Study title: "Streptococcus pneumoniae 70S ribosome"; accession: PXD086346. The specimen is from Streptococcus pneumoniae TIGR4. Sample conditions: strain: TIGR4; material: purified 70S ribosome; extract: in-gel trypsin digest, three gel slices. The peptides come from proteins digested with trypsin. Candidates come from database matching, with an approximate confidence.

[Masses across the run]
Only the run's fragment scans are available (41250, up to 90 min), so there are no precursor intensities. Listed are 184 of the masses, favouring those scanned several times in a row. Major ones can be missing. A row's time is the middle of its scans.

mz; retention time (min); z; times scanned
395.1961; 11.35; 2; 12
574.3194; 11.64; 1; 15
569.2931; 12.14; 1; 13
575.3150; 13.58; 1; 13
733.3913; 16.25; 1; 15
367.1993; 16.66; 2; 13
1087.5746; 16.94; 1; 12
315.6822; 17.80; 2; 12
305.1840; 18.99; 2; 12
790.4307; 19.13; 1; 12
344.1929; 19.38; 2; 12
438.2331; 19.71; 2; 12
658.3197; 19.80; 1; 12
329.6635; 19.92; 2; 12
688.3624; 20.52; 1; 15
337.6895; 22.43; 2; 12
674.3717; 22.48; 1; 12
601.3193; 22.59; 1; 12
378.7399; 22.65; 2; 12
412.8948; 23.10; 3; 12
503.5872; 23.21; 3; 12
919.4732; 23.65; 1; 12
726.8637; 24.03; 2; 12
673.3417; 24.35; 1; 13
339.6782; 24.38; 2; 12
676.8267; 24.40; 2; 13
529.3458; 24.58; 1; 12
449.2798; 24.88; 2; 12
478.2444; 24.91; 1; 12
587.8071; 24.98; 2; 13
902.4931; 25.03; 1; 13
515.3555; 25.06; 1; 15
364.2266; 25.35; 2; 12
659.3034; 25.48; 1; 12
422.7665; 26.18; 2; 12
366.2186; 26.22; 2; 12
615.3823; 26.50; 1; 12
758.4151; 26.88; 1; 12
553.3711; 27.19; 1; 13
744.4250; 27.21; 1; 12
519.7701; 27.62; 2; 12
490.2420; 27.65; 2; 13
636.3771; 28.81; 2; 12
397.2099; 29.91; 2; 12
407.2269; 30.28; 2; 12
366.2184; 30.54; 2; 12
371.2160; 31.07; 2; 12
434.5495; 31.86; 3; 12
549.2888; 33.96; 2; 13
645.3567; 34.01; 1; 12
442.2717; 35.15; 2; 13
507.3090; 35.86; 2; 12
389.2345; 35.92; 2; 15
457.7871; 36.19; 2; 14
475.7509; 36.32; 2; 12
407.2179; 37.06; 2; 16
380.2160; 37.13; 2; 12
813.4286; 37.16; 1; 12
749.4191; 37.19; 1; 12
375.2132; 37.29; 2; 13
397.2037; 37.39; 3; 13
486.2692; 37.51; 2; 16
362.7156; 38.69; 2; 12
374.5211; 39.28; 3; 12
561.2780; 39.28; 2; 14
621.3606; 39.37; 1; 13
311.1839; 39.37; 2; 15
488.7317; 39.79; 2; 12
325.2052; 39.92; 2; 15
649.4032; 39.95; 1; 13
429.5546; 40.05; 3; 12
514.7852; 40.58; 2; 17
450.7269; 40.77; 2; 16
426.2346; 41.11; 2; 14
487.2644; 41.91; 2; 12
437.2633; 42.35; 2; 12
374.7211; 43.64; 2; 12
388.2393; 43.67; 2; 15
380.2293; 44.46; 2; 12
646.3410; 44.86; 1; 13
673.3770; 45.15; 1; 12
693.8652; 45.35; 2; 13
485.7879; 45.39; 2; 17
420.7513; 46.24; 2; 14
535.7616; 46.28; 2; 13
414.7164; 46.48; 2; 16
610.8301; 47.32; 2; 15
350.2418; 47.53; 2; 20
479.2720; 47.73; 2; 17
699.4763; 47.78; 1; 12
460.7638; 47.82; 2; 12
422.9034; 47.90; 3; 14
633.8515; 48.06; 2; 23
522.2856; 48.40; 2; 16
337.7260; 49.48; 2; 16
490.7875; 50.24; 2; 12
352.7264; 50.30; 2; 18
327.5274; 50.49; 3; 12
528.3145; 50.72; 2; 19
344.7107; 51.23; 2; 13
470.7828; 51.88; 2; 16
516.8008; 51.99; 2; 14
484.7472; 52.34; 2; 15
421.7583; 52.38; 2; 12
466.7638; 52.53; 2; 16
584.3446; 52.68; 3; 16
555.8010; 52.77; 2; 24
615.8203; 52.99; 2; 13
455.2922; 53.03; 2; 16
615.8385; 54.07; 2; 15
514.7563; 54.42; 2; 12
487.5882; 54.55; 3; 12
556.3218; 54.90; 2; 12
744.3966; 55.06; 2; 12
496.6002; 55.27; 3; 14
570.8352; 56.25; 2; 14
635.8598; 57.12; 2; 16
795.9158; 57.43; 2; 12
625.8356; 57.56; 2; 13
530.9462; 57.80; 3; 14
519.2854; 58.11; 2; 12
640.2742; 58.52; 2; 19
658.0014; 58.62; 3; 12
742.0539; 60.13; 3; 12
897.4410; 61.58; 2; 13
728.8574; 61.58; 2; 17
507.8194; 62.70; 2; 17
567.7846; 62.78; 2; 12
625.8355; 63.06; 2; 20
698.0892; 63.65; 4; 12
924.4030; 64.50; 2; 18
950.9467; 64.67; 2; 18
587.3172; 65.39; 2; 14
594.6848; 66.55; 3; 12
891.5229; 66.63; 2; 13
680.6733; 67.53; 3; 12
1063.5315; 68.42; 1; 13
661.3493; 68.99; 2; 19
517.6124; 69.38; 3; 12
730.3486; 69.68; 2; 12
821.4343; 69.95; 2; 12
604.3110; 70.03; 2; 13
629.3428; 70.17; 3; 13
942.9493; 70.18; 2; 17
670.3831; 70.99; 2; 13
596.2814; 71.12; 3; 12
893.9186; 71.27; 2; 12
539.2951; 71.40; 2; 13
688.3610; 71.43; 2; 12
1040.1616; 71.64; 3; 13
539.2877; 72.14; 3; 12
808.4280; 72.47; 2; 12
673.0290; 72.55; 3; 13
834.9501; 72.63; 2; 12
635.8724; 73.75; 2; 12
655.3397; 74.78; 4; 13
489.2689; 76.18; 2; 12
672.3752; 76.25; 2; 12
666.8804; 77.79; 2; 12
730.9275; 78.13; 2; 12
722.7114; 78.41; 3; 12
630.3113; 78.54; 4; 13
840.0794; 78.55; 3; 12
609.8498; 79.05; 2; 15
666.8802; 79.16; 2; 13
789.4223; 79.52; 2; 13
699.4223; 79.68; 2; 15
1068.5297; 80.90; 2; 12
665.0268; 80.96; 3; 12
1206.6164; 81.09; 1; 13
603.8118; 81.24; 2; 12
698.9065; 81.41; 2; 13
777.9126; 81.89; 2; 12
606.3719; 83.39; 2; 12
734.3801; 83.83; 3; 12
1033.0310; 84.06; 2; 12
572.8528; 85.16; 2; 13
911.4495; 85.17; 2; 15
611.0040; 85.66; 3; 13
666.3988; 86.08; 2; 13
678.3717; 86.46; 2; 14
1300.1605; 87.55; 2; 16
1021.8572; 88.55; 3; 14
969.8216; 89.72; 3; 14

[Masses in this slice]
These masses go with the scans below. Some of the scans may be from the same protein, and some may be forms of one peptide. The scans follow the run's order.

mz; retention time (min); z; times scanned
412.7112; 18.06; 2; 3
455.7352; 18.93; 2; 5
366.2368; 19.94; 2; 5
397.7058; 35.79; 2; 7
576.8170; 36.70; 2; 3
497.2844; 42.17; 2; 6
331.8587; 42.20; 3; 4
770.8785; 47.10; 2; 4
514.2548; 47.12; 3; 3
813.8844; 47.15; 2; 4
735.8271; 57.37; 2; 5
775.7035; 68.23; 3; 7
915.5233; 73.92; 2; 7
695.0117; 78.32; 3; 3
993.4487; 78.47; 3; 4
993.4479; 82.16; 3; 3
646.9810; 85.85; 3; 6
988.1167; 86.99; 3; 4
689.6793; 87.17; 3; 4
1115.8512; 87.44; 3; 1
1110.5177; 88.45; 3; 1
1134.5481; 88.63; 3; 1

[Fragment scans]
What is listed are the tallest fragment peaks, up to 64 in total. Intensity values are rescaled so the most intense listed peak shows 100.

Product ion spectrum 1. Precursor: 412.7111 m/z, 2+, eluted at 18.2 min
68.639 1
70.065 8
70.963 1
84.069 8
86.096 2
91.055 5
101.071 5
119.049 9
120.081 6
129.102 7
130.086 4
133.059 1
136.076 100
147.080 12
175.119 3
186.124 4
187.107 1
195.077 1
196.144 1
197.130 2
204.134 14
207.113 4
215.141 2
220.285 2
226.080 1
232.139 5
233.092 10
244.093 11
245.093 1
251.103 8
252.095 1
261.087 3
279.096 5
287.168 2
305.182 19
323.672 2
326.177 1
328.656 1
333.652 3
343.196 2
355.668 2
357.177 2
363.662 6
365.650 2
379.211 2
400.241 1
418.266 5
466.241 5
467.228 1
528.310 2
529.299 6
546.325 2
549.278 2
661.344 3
Candidates:
- YDQLTGK, 99%
Source protein: Amino acid ABC transporter, amino acid-binding protein/permease protein (SP_1241, A0A0H2UQ91)
Assignments:
- 136.076: imm Y
- 305.182: y3
- 204.134: y2
- 244.093: internal DQ
- 251.103: a2
- 129.102: y1-H2O
- 529.299: y5-NH3
- 279.096: b2
- 101.071: imm Q
- 418.266: y4
- 186.124: y2-H2O
- 130.086: y1-NH3
- 661.344: y6
- 261.087: b2-H2O
- 357.177: internal DQL
- 528.310: y5-H2O
- 546.325: y5
- 215.141: internal LT
- 197.130: internal LT-H2O
- 86.096: imm L/I
- 287.168: y3-H2O
- 343.196: internal QLT
- 245.093: internal DQ iso1
- 187.107: y2-NH3

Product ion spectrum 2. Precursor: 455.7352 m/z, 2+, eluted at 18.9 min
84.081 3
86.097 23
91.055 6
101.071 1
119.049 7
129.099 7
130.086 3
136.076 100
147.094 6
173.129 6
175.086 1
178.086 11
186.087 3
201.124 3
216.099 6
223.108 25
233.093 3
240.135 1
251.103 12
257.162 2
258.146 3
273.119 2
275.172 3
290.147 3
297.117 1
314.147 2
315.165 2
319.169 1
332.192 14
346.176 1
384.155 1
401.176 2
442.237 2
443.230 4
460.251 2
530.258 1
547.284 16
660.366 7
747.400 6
Candidates:
- YSISQGQK, 99%
Source protein: Amino acid ABC transporter, amino acid-binding protein/permease protein (SP_1241, A0A0H2UQ91)
Assignments:
- 136.076: imm Y
- 223.108: a2
- 86.097: imm L/I
- 547.284: y5
- 332.192: y3
- 251.103: b2
- 660.366: y6
- 173.129: internal SI-CO
- 747.400: y7
- 216.099: internal SQ
- 258.146: y2-NH3
- 275.172: y2
- 84.081: imm K-NH3
- 130.086: y1-NH3
- 186.087: internal QG
- 201.124: internal SI
- 233.093: b2-H2O
- 460.251: y4
- 315.165: y3-NH3
- 273.119: internal SQG
- 401.176: internal SQGQ
- 257.162: y2-H2O
- 314.147: internal QGQ
- 101.071: imm Q
- 530.258: y5-NH3
- 346.176: b3-H2O

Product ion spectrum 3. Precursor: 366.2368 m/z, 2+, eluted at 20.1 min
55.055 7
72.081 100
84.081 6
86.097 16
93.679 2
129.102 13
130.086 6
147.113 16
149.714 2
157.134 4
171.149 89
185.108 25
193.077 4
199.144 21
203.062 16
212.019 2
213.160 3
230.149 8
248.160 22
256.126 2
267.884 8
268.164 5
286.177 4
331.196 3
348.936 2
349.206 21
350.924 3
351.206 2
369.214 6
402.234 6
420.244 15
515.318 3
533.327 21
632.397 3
Candidates:
- VVIATTK, 99%
Source protein: Amino acid ABC transporter, amino acid-binding protein/permease protein (SP_1241, A0A0H2UQ91)
Assignments:
- 72.081: imm V
- 171.149: a2
- 248.160: y2
- 533.327: y5
- 199.144: b2
- 349.206: y3
- 86.097: imm L/I
- 147.113: y1
- 420.244: y4
- 129.102: y1-H2O
- 230.149: y2-H2O
- 130.086: y1-NH3
- 84.081: imm K-NH3
- 402.234: y4-H2O
- 268.164: internal IAT-H2O
- 286.177: internal IAT
- 632.397: y6
- 213.160: internal VI
- 331.196: y3-H2O
- 515.318: y5-H2O

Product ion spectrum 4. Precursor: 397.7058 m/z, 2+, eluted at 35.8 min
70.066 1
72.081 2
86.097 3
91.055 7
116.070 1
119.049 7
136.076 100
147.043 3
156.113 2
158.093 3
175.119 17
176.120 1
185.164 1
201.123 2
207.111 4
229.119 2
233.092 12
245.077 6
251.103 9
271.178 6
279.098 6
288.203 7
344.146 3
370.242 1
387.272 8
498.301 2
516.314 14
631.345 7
Candidates:
- YDQLAGK, 85%
Source protein: a variant or close relative of Amino acid ABC transporter, amino acid-binding protein/permease protein (SP_1241, A0A0H2UQ91)
Assignments:
- 136.076: imm Y
- 516.314: y5
- 251.103: a2
- 631.345: y6
- 279.098: b2
- 86.097: imm L/I
- 370.242: y4-H2O

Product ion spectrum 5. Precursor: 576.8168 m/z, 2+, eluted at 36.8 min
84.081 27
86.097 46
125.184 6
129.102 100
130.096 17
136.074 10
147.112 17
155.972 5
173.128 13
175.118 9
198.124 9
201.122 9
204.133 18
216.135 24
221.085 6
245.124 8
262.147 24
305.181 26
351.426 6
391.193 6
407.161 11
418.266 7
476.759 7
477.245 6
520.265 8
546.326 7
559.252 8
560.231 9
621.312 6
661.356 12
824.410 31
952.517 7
Compared with scan 1, this peptide measures about 328.21 Da heavier. The peaks in common include that scan's y2, y3, y4, y5 and y6.
Candidates:
- ISKYDQLTGK, 99%
Source protein: Amino acid ABC transporter, amino acid-binding protein/permease protein (SP_1241, A0A0H2UQ91)
Assignments:
- 129.102: y1-H2O
- 86.097: imm L/I
- 824.410: y7
- 84.081: imm K-NH3
- 305.181: y3
- 216.135: internal SK
- 204.133: y2
- 147.112: y1
- 173.128: a2
- 661.356: y6
- 136.074: imm Y
- 201.122: b2
- 198.124: internal SK-H2O
- 520.265: y9++
- 546.326: y5
- 418.266: y4
- 952.517: y8
- 476.759: y8++

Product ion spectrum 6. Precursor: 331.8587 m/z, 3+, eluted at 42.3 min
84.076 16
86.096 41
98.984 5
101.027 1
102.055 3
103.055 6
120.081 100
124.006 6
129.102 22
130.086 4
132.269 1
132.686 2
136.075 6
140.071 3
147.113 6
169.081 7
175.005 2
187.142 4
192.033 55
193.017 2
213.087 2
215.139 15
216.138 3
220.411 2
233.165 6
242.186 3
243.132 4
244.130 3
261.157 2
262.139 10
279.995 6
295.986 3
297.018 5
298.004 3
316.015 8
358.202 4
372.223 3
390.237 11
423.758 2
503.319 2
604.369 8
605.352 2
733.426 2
Candidates:
- FLETIKDK, 99%
Source protein: Amino acid ABC transporter, amino acid-binding protein/permease protein (SP_1241, A0A0H2UQ91)
Assignments:
- 120.081: imm F
- 86.096: imm L/I
- 129.102: y1-H2O
- 215.139: internal TI
- 390.237: y3
- 262.139: y2
- 604.369: y5
- 233.165: a2
- 147.113: y1
- 187.142: internal TI-CO
- 130.086: y1-NH3
- 358.202: b6-NH3++
- 243.132: internal LE
- 372.223: y3-H2O
- 102.055: imm E
- 244.130: y2-H2O
- 242.186: internal IK
- 503.319: y4
- 261.157: b2
- 423.758: y7++

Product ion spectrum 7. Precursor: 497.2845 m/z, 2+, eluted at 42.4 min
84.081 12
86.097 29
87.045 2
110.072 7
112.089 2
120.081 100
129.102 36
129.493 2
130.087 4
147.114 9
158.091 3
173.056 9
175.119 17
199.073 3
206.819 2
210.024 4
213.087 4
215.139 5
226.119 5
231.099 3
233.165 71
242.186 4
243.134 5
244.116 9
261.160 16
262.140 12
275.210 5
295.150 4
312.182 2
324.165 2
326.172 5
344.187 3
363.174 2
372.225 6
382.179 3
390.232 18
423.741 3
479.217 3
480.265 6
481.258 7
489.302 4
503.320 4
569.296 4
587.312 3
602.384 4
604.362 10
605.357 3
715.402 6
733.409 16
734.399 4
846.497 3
Same neutral mass as scan 6, in a different charge state and at about the same time. Shared peaks include scan 6's b2, y1, y2, y3, y4 and y5.
Candidates:
- FLETIKDK, 99%
Source protein: Amino acid ABC transporter, amino acid-binding protein/permease protein (SP_1241, A0A0H2UQ91)
Assignments:
- 120.081: imm F
- 233.165: a2
- 129.102: y1-H2O
- 86.097: imm L/I
- 390.232: y3
- 261.160: b2
- 733.409: y6
- 84.081: imm K-NH3
- 262.140: y2
- 604.362: y5
- 147.114: y1
- 715.402: b6-NH3
- 372.225: y3-H2O
- 215.139: internal TI
- 243.134: internal LE
- 130.087: y1-NH3
- 242.186: internal IK
- 503.320: y4
- 213.087: internal ET-H2O
- 846.497: y7
- 231.099: internal ET

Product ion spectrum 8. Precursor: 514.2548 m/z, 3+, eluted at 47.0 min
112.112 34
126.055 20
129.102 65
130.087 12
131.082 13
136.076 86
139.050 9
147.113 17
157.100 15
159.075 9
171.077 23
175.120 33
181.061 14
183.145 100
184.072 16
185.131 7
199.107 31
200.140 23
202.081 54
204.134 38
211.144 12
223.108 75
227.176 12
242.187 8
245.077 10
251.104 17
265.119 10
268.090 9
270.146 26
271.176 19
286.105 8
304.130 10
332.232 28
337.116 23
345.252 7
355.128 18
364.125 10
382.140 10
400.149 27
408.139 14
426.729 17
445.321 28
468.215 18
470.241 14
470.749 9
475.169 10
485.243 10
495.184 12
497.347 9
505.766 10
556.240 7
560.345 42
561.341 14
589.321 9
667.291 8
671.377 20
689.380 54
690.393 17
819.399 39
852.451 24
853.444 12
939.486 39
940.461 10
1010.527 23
Candidates:
- ESSNIASYEDLKGK, 99%
Source protein: Amino acid ABC transporter, amino acid-binding protein/permease protein (SP_1241, A0A0H2UQ91)
Assignments:
- 136.076: imm Y
- 129.102: y1-H2O
- 689.380: y6
- 560.345: y5
- 939.486: y8
- 204.134: y2
- 445.321: y4
- 332.232: y3
- 400.149: b4-H2O
- 852.451: y7
- 1010.527: y9
- 671.377: y6-H2O
- 426.729: y7++
- 147.113: y1
- 470.241: y8++
- 130.087: y1-NH3
- 505.766: y9++
- 286.105: b3-H2O

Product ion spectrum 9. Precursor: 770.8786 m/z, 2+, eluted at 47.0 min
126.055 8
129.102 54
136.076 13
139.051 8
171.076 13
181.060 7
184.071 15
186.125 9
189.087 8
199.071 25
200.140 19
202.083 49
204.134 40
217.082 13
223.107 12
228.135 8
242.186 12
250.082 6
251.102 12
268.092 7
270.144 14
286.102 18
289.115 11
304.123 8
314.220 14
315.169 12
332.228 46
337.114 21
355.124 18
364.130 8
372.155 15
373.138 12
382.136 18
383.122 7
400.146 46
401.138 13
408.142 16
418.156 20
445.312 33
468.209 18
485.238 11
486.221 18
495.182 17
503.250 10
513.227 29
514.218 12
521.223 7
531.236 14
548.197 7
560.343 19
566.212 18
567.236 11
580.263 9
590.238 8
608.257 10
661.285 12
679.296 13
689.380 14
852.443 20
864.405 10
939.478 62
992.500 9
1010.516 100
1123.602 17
The same neutral mass as scan 8, at another charge and at about the same time. Recurring here: scan 8's y2, y3, y4, y5, y6, y7, y8 and y9.
Candidates:
- ESSNIASYEDLKGK, 99%
Source protein: Amino acid ABC transporter, amino acid-binding protein/permease protein (SP_1241, A0A0H2UQ91)
Assignments:
- 1010.516: y9
- 939.478: y8
- 129.102: y1-H2O
- 202.083: internal SN
- 332.228: y3
- 400.146: b4-H2O
- 204.134: y2
- 445.312: y4
- 513.227: b5-H2O
- 199.071: b2-H2O
- 418.156: b4
- 852.443: y7
- 560.343: y5
- 200.140: internal NI-CO
- 286.102: b3-H2O
- 1123.602: y10
- 408.142: internal YED
- 184.071: internal SN-H2O
- 531.236: b5
- 314.220: y3-H2O
- 689.380: y6
- 217.082: b2
- 136.076: imm Y
- 251.102: internal SY
- 514.218: b5-NH3
- 223.107: internal SY-CO
- 242.186: internal LK
- 289.115: internal SSN
- 992.500: y9-H2O
- 186.125: y2-H2O
- 189.087: a2
- 228.135: internal NI
- 521.223: internal YEDL

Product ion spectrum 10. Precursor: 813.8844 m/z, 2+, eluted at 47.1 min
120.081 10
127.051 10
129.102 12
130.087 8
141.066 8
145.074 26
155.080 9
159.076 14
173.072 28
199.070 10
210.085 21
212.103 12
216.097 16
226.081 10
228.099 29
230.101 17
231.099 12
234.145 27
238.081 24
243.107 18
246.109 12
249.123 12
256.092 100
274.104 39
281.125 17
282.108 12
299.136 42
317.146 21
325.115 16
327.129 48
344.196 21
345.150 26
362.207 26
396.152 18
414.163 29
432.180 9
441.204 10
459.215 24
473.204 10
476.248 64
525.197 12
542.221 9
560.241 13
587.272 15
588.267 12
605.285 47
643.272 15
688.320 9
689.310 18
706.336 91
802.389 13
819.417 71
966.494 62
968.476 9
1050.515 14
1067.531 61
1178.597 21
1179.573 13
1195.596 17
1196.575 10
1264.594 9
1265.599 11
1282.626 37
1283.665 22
Candidates:
- N[+0.9840]GTASQTFLTENQSK, 99%
Source protein: Amino acid ABC transporter, amino acid-binding protein/permease protein (SP_1241, A0A0H2UQ91)
Assignments:
- 256.092: b3-H2O
- 706.336: y6
- 819.417: y7
- 476.248: y4
- 966.494: y8
- 1067.531: y9
- 327.129: b4-H2O
- 605.285: y5
- 299.136: internal SQT-H2O
- 274.104: b3
- 1282.626: y11
- 414.163: b5-H2O
- 234.145: y2
- 362.207: y3
- 459.215: y4-NH3
- 317.146: internal SQT
- 344.196: y3-H2O
- 243.107: internal NQ
- 689.310: y6-NH3
- 1195.596: y10
- 216.097: internal SQ
- 643.272: b7-H2O
- 587.272: y5-H2O
- 1050.515: y9-NH3
- 159.076: internal GT
- 802.389: y7-NH3
- 560.241: b6
- 588.267: y5-NH3
- 129.102: y1-H2O
- 249.123: internal TF
- 231.099: internal TE
- 246.109: a3
- 1265.599: y11-NH3
- 120.081: imm F
- 432.180: b5
- 542.221: b6-H2O
- 688.320: y6-H2O
- 1264.594: y11-H2O
- 130.087: y1-NH3
- 141.066: internal GT-H2O

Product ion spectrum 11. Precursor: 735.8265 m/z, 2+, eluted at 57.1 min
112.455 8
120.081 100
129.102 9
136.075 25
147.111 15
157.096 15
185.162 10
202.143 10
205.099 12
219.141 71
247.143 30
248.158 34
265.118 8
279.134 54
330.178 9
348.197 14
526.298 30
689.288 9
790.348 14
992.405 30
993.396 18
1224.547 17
Candidates:
- VFTMSDTYYDTK, 99%
Source protein: Amino acid ABC transporter, amino acid-binding protein/permease protein (SP_1241, A0A0H2UQ91)
Assignments:
- 120.081: imm F
- 248.158: y2
- 992.405: y8
- 247.143: b2
- 136.075: imm Y
- 147.111: y1
- 348.197: b3
- 790.348: y6
- 330.178: b3-H2O
- 129.102: y1-H2O
- 265.118: internal TY

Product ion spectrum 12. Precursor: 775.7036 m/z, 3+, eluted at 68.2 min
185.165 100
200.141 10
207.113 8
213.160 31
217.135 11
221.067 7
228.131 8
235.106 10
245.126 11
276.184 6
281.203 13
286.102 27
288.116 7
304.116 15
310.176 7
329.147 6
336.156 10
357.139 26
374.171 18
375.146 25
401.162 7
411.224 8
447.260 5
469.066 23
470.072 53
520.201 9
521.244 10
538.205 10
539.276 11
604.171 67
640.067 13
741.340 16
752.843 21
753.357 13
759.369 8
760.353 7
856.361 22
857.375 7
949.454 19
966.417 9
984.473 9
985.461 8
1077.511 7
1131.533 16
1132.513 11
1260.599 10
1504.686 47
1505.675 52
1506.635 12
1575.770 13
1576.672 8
Candidates:
- IVSDTAYAPFEFKDSDQTYK, 99%
Source protein: Amino acid ABC transporter, amino acid-binding protein/permease protein (SP_1241, A0A0H2UQ91)
Assignments:
- 185.165: a2
- 1504.686: y12
- 213.160: b2
- 286.102: internal SDT-H2O
- 856.361: y7
- 752.843: y12++
- 374.171: internal PFE
- 1131.533: y9
- 741.340: y6
- 304.116: internal SDT
- 539.276: y4
- 1260.599: y10
- 336.156: internal TAY
- 984.473: y8
- 411.224: y3
- 310.176: y2

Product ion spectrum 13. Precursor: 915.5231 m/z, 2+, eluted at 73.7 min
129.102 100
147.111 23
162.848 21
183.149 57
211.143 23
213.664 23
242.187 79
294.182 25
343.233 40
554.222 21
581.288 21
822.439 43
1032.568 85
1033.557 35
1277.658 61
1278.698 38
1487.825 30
Candidates:
- LKTPISGTPIGETAFAVK, 90%
Source protein: Amino acid ABC transporter, amino acid-binding protein/permease protein (SP_1241, A0A0H2UQ91)
Assignments:
- 129.102: y1-H2O
- 1032.568: y10
- 242.187: b2
- 1277.658: y13
- 183.149: internal PI-CO
- 822.439: y8
- 343.233: b3
- 1278.698: b13-NH3
- 1487.825: y15
- 147.111: y1
- 211.143: internal PI

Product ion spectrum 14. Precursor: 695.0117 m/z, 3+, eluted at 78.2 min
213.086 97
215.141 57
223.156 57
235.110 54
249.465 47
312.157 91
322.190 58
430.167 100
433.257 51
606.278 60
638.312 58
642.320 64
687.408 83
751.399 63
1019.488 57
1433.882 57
Candidates:
- YEHLVTEFNQALSEM[+15.9949]KK, 90%
Source protein: Amino acid ABC transporter, amino acid-binding protein/permease protein (SP_1241, A0A0H2UQ91)
Assignments:
- 430.167: b3
- 642.320: b5
- 751.399: y6
- 638.312: y5
- 1019.488: b8

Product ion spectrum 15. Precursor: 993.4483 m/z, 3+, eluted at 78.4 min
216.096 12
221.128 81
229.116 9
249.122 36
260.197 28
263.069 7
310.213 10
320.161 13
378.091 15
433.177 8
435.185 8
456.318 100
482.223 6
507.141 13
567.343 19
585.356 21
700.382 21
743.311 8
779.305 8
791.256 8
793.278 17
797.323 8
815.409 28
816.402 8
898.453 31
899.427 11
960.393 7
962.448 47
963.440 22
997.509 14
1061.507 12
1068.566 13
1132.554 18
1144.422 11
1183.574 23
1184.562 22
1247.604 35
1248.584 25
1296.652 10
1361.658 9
Candidates:
- TFADGSSMYDSLNTGAIDAVM[+15.9949]DDEPVLK, 99%
Source protein: Amino acid ABC transporter, amino acid-binding protein/permease protein (SP_1241, A0A0H2UQ91)
Assignments:
- 456.318: y4
- 221.128: a2
- 962.448: y8
- 249.122: b2
- 1247.604: y11
- 898.453: y8-CH4SO
- 815.409: y7
- 260.197: y2
- 1183.574: y11-CH4SO
- 700.382: y6
- 585.356: y5
- 567.343: y5-H2O
- 1132.554: y10
- 507.141: internal M[+15.9949]DDE
- 320.161: b3
- 216.096: internal NT
- 1061.507: y9
- 1144.422: b11-H2O
- 310.213: internal PVL
- 229.116: internal ID
- 779.305: b8-H2O
- 433.177: internal DAVM[+15.9949]
- 435.185: b4
- 797.323: b8
- 960.393: b9
- 263.069: internal M[+15.9949]D

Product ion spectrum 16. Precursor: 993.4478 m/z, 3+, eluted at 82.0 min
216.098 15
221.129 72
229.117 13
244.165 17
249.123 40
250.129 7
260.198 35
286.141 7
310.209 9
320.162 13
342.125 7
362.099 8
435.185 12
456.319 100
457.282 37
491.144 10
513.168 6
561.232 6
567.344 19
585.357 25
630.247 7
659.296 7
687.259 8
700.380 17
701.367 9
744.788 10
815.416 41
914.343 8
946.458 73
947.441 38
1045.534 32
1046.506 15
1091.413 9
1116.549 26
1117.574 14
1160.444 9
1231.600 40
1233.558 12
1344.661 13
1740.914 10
The same precursor as scan 15, but 4 min later. A modification may sit on another residue here, which would move the fragments between the two sites. Shared peaks include that scan's b2, b3, b4, y2, y4, y5, y6 and y7.
Candidates:
- TFADGSSM[+15.9949]YDSLNTGAIDAVMDDEPVLK, 99%
Source protein: Amino acid ABC transporter, amino acid-binding protein/permease protein (SP_1241, A0A0H2UQ91)
Assignments:
- 456.319: y4
- 946.458: y8
- 221.129: a2
- 815.416: y7
- 249.123: b2
- 1231.600: y11
- 260.198: y2
- 1045.534: y9
- 1116.549: y10
- 585.357: y5
- 567.344: y5-H2O
- 700.380: y6
- 216.098: internal NT
- 229.117: internal ID
- 320.162: b3
- 1344.661: y12
- 435.185: b4
- 491.144: internal MDDE
- 1091.413: b10
- 286.141: internal DAV
- 561.232: b6-H2O
- 513.168: internal SM[+15.9949]YD

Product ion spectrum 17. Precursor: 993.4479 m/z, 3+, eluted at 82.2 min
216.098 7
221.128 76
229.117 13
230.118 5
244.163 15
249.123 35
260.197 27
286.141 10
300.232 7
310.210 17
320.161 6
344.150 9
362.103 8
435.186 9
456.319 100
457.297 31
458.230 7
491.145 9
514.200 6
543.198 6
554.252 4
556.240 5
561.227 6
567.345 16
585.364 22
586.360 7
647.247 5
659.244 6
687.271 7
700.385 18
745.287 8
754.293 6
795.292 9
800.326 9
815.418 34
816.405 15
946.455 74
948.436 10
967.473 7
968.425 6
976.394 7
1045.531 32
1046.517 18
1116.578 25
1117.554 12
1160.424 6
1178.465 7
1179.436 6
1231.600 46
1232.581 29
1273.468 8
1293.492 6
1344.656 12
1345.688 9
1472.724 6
Same precursor as scan 16 and at about the same time. The peaks in common include scan 16's y4, y5, y6, y7, y8, y9, y11 and y12.
Candidates:
- TFADGSSM[+15.9949]YDSLNTGAIDAVMDDEPVLK, 99%
Source protein: Amino acid ABC transporter, amino acid-binding protein/permease protein (SP_1241, A0A0H2UQ91)
Assignments:
- 456.319: y4
- 221.128: a2
- 946.455: y8
- 1231.600: y11
- 249.123: b2
- 815.418: y7
- 1045.531: y9
- 260.197: y2
- 1116.578: y10
- 585.364: y5
- 700.385: y6
- 567.345: y5-H2O
- 229.117: internal ID
- 1344.656: y12
- 286.141: internal DAV
- 435.186: b4
- 491.145: internal MDDE
- 795.292: b8-H2O
- 362.103: internal MDD
- 216.098: internal NT
- 320.161: b3
- 1160.424: b11-H2O
- 561.227: b6-H2O
- 1472.724: y14

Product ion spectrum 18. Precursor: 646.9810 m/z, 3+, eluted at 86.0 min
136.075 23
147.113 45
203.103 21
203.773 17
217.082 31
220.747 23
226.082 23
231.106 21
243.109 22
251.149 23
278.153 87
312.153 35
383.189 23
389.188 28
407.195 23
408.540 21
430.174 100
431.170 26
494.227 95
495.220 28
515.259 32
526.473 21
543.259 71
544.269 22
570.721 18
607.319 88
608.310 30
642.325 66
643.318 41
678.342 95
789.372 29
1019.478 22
Against scan 14, this peptide measures about 144.09 Da lighter. The peaks in common include that scan's b3, b5 and b8. Shifted by that mass: that scan's y5 to 494.227 (y4 here), y6 to 607.319 (y5 here).
Candidates:
- YEHLVTEFNQALSEMK, 99%
Source protein: Amino acid ABC transporter, amino acid-binding protein/permease protein (SP_1241, A0A0H2UQ91)
Assignments:
- 430.174: b3
- 494.227: y4
- 678.342: y6
- 607.319: y5
- 278.153: y2
- 543.259: b4
- 642.325: b5
- 147.113: y1
- 515.259: a4
- 217.082: internal SE
- 789.372: y7-NH3
- 389.188: y3-H2O
- 251.149: internal HL
- 407.195: y3
- 136.075: imm Y
- 1019.478: b8
- 243.109: internal NQ

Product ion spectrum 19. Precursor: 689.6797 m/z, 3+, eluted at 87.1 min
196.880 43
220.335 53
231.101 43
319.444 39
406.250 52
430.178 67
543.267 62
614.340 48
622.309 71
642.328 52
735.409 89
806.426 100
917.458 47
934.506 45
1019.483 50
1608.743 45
Relative to scan 14, this peptide measures about 16.00 Da lighter. Recurring here: that scan's b3, b5 and b8. Shifted by that mass: scan 14's y6 to 735.409.
Candidates:
- YEHLVTEFNQALSEMKK, 85%
Source protein: Amino acid ABC transporter, amino acid-binding protein/permease protein (SP_1241, A0A0H2UQ91)
Assignments:
- 735.409: y6
- 430.178: b3
- 642.328: b5
- 406.250: y3
- 1019.483: b8
- 934.506: y8
- 231.101: internal TE

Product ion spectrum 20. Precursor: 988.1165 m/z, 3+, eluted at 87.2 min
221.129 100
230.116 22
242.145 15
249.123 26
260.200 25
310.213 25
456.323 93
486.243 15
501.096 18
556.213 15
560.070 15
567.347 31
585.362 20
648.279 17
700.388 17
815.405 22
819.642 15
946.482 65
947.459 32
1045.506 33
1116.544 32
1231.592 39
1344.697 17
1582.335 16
Compared with scan 16, this peptide measures about 15.99 Da lighter. Recurring here: that scan's b2, y2, y4, y5, y6, y7, y10 and y11.
Candidates:
- TFADGSSMYDSLNTGAIDAVMDDEPVLK, 90%
Source protein: Amino acid ABC transporter, amino acid-binding protein/permease protein (SP_1241, A0A0H2UQ91)
Assignments:
- 221.129: a2
- 456.323: y4
- 1231.592: y11
- 1045.506: y9
- 1116.544: y10
- 567.347: y5-H2O
- 249.123: b2
- 260.200: y2
- 310.213: internal PVL
- 230.116: internal TGA
- 815.405: y7
- 585.362: y5
- 700.388: y6
- 1344.697: y12

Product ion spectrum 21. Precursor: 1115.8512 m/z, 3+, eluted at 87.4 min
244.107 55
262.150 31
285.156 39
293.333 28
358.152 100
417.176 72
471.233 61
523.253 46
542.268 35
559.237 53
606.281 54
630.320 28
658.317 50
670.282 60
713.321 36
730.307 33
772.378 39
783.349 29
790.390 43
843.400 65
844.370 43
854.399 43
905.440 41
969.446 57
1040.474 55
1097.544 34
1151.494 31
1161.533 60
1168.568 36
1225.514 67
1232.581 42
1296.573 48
Candidates:
- GWNIQMSYPGFDAAVNAVQAGQADAIM[+15.9949]AGM[+15.9949]TK, 90%
Source protein: Amino acid ABC transporter, amino acid-binding protein/permease protein (SP_1241, A0A0H2UQ91)
Assignments:
- 358.152: b3
- 417.176: internal PGFD
- 471.233: b4
- 670.282: y6
- 969.446: y9
- 244.107: b2
- 1040.474: y10
- 1296.573: y13
- 523.253: y5
- 854.399: y8
- 905.440: y9-CH4SO
- 285.156: internal AVN
- 713.321: b6-NH3
- 542.268: internal WNIQ
- 1151.494: y11-NH3

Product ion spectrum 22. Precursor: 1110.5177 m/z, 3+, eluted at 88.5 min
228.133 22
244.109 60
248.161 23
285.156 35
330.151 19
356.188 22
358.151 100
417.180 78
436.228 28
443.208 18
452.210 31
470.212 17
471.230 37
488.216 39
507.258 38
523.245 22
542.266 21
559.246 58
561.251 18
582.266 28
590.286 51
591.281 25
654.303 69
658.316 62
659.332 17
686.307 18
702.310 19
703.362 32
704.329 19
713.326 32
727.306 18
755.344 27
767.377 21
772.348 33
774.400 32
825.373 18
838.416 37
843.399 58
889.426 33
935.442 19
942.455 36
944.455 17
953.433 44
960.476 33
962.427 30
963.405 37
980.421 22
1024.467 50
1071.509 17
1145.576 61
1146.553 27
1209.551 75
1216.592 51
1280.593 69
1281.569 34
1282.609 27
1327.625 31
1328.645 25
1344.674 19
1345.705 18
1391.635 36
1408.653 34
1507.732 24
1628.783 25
Against scan 21, this peptide measures about 16.00 Da lighter. The peaks in common include that scan's b2, b3 and b4. Shifted by that mass: scan 21's y5 to 507.258, y8 to 838.416, y9 to 953.433, y10 to 1024.467, y13 to 1280.593.
Candidates:
- GWNIQMSYPGFDAAVNAVQAGQADAIM[+15.9949]AGMTK, 90%
- GWNIQMSYPGFDAAVNAVQAGQADAIMAGM[+15.9949]TK, 10%
Source protein: Amino acid ABC transporter, amino acid-binding protein/permease protein (SP_1241, A0A0H2UQ91)
Assignments, taking the likeliest candidate:
- 358.151: b3
- 1209.551: y12
- 1280.593: y13
- 654.303: y6
- 244.109: b2
- 559.246: internal PGFDAA
- 1216.592: y13-CH4SO
- 1024.467: y10
- 953.433: y9
- 488.216: internal PGFDA
- 507.258: y5
- 471.230: b4
- 963.405: b8-NH3
- 838.416: y8
- 1391.635: y14-NH3
- 285.156: internal AVN
- 1408.653: y14
- 1281.569: b11
- 960.476: y10-CH4SO
- 962.427: b8-H2O
- 582.266: b5-NH3
- 436.228: y4
- 1507.732: y15
- 248.161: y2
- 228.133: internal NI
- 980.421: b8
- 767.377: y7
- 935.442: y9-H2O
- 330.151: a3

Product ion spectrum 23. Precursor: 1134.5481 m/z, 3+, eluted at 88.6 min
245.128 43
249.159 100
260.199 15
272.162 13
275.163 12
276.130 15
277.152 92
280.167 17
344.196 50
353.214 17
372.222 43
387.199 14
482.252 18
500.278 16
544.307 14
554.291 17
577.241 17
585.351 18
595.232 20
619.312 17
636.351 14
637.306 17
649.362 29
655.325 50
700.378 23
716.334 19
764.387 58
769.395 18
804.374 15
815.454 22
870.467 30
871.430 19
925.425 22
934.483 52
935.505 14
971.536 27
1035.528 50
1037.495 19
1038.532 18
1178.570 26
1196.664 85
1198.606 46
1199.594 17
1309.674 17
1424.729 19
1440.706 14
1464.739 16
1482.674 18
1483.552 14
Candidates:
- YIIASDSSFAPFVFQNSSNQYTGIDM[+15.9949]ELIK, 90%
Source protein: Amino acid ABC transporter, amino acid-binding protein/permease protein (SP_1241, A0A0H2UQ91)
Assignments:
- 249.159: a2
- 277.152: b2
- 764.387: y6
- 934.483: y8
- 655.325: y11-NH3++
- 1035.528: y9
- 344.196: internal PFV
- 1198.606: y10
- 245.128: internal PF
- 372.222: b3-H2O
- 649.362: y5
- 971.536: y9-CH4SO
- 1037.495: b10-H2O
- 260.199: y2
- 1440.706: y12
- 272.162: internal IAS

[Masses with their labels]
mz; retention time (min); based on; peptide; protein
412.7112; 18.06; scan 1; YDQLTGK; Amino acid ABC transporter, amino acid-binding protein/permease protein (A0A0H2UQ91)
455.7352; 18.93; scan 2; YSISQGQK; Amino acid ABC transporter, amino acid-binding protein/permease protein (A0A0H2UQ91)
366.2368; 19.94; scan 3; VVIATTK; Amino acid ABC transporter, amino acid-binding protein/permease protein (A0A0H2UQ91)
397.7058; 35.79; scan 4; YDQLAGK; a variant or close relative of Amino acid ABC transporter, amino acid-binding protein/permease protein (A0A0H2UQ91)
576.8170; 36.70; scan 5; ISKYDQLTGK; Amino acid ABC transporter, amino acid-binding protein/permease protein (A0A0H2UQ91)
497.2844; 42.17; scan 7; FLETIKDK; Amino acid ABC transporter, amino acid-binding protein/permease protein (A0A0H2UQ91)
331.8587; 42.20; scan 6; FLETIKDK; Amino acid ABC transporter, amino acid-binding protein/permease protein (A0A0H2UQ91)
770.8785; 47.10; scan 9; ESSNIASYEDLKGK; Amino acid ABC transporter, amino acid-binding protein/permease protein (A0A0H2UQ91)
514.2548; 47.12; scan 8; ESSNIASYEDLKGK; Amino acid ABC transporter, amino acid-binding protein/permease protein (A0A0H2UQ91)
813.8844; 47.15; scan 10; N[+0.9840]GTASQTFLTENQSK; Amino acid ABC transporter, amino acid-binding protein/permease protein (A0A0H2UQ91)
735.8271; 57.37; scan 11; VFTMSDTYYDTK; Amino acid ABC transporter, amino acid-binding protein/permease protein (A0A0H2UQ91)
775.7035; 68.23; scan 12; IVSDTAYAPFEFKDSDQTYK; Amino acid ABC transporter, amino acid-binding protein/permease protein (A0A0H2UQ91)
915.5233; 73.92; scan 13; LKTPISGTPIGETAFAVK; Amino acid ABC transporter, amino acid-binding protein/permease protein (A0A0H2UQ91)
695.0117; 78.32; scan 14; YEHLVTEFNQALSEM[+15.9949]KK; Amino acid ABC transporter, amino acid-binding protein/permease protein (A0A0H2UQ91)
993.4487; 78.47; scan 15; TFADGSSMYDSLNTGAIDAVM[+15.9949]DDEPVLK; Amino acid ABC transporter, amino acid-binding protein/permease protein (A0A0H2UQ91)
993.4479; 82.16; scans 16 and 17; TFADGSSM[+15.9949]YDSLNTGAIDAVMDDEPVLK; Amino acid ABC transporter, amino acid-binding protein/permease protein (A0A0H2UQ91)
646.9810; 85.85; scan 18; YEHLVTEFNQALSEMK; Amino acid ABC transporter, amino acid-binding protein/permease protein (A0A0H2UQ91)
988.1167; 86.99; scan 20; TFADGSSMYDSLNTGAIDAVMDDEPVLK; Amino acid ABC transporter, amino acid-binding protein/permease protein (A0A0H2UQ91)
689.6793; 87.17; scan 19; YEHLVTEFNQALSEMKK; Amino acid ABC transporter, amino acid-binding protein/permease protein (A0A0H2UQ91)
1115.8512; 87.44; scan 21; GWNIQMSYPGFDAAVNAVQAGQADAIM[+15.9949]AGM[+15.9949]TK; Amino acid ABC transporter, amino acid-binding protein/permease protein (A0A0H2UQ91)
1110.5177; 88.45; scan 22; GWNIQMSYPGFDAAVNAVQAGQADAIM[+15.9949]AGMTK (site uncertain); Amino acid ABC transporter, amino acid-binding protein/permease protein (A0A0H2UQ91)
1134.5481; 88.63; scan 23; YIIASDSSFAPFVFQNSSNQYTGIDM[+15.9949]ELIK; Amino acid ABC transporter, amino acid-binding protein/permease protein (A0A0H2UQ91)

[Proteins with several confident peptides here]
- Scans 1, 2, 3, 4, 5, 6, 7, 8, 9, 10, 11, 12, 13, 14, 15, 16, 17, 18, 19, 20, 21, 22 and 23: 16 peptides of Amino acid ABC transporter, amino acid-binding protein/permease protein (SP_1241, A0A0H2UQ91) or of its close relatives.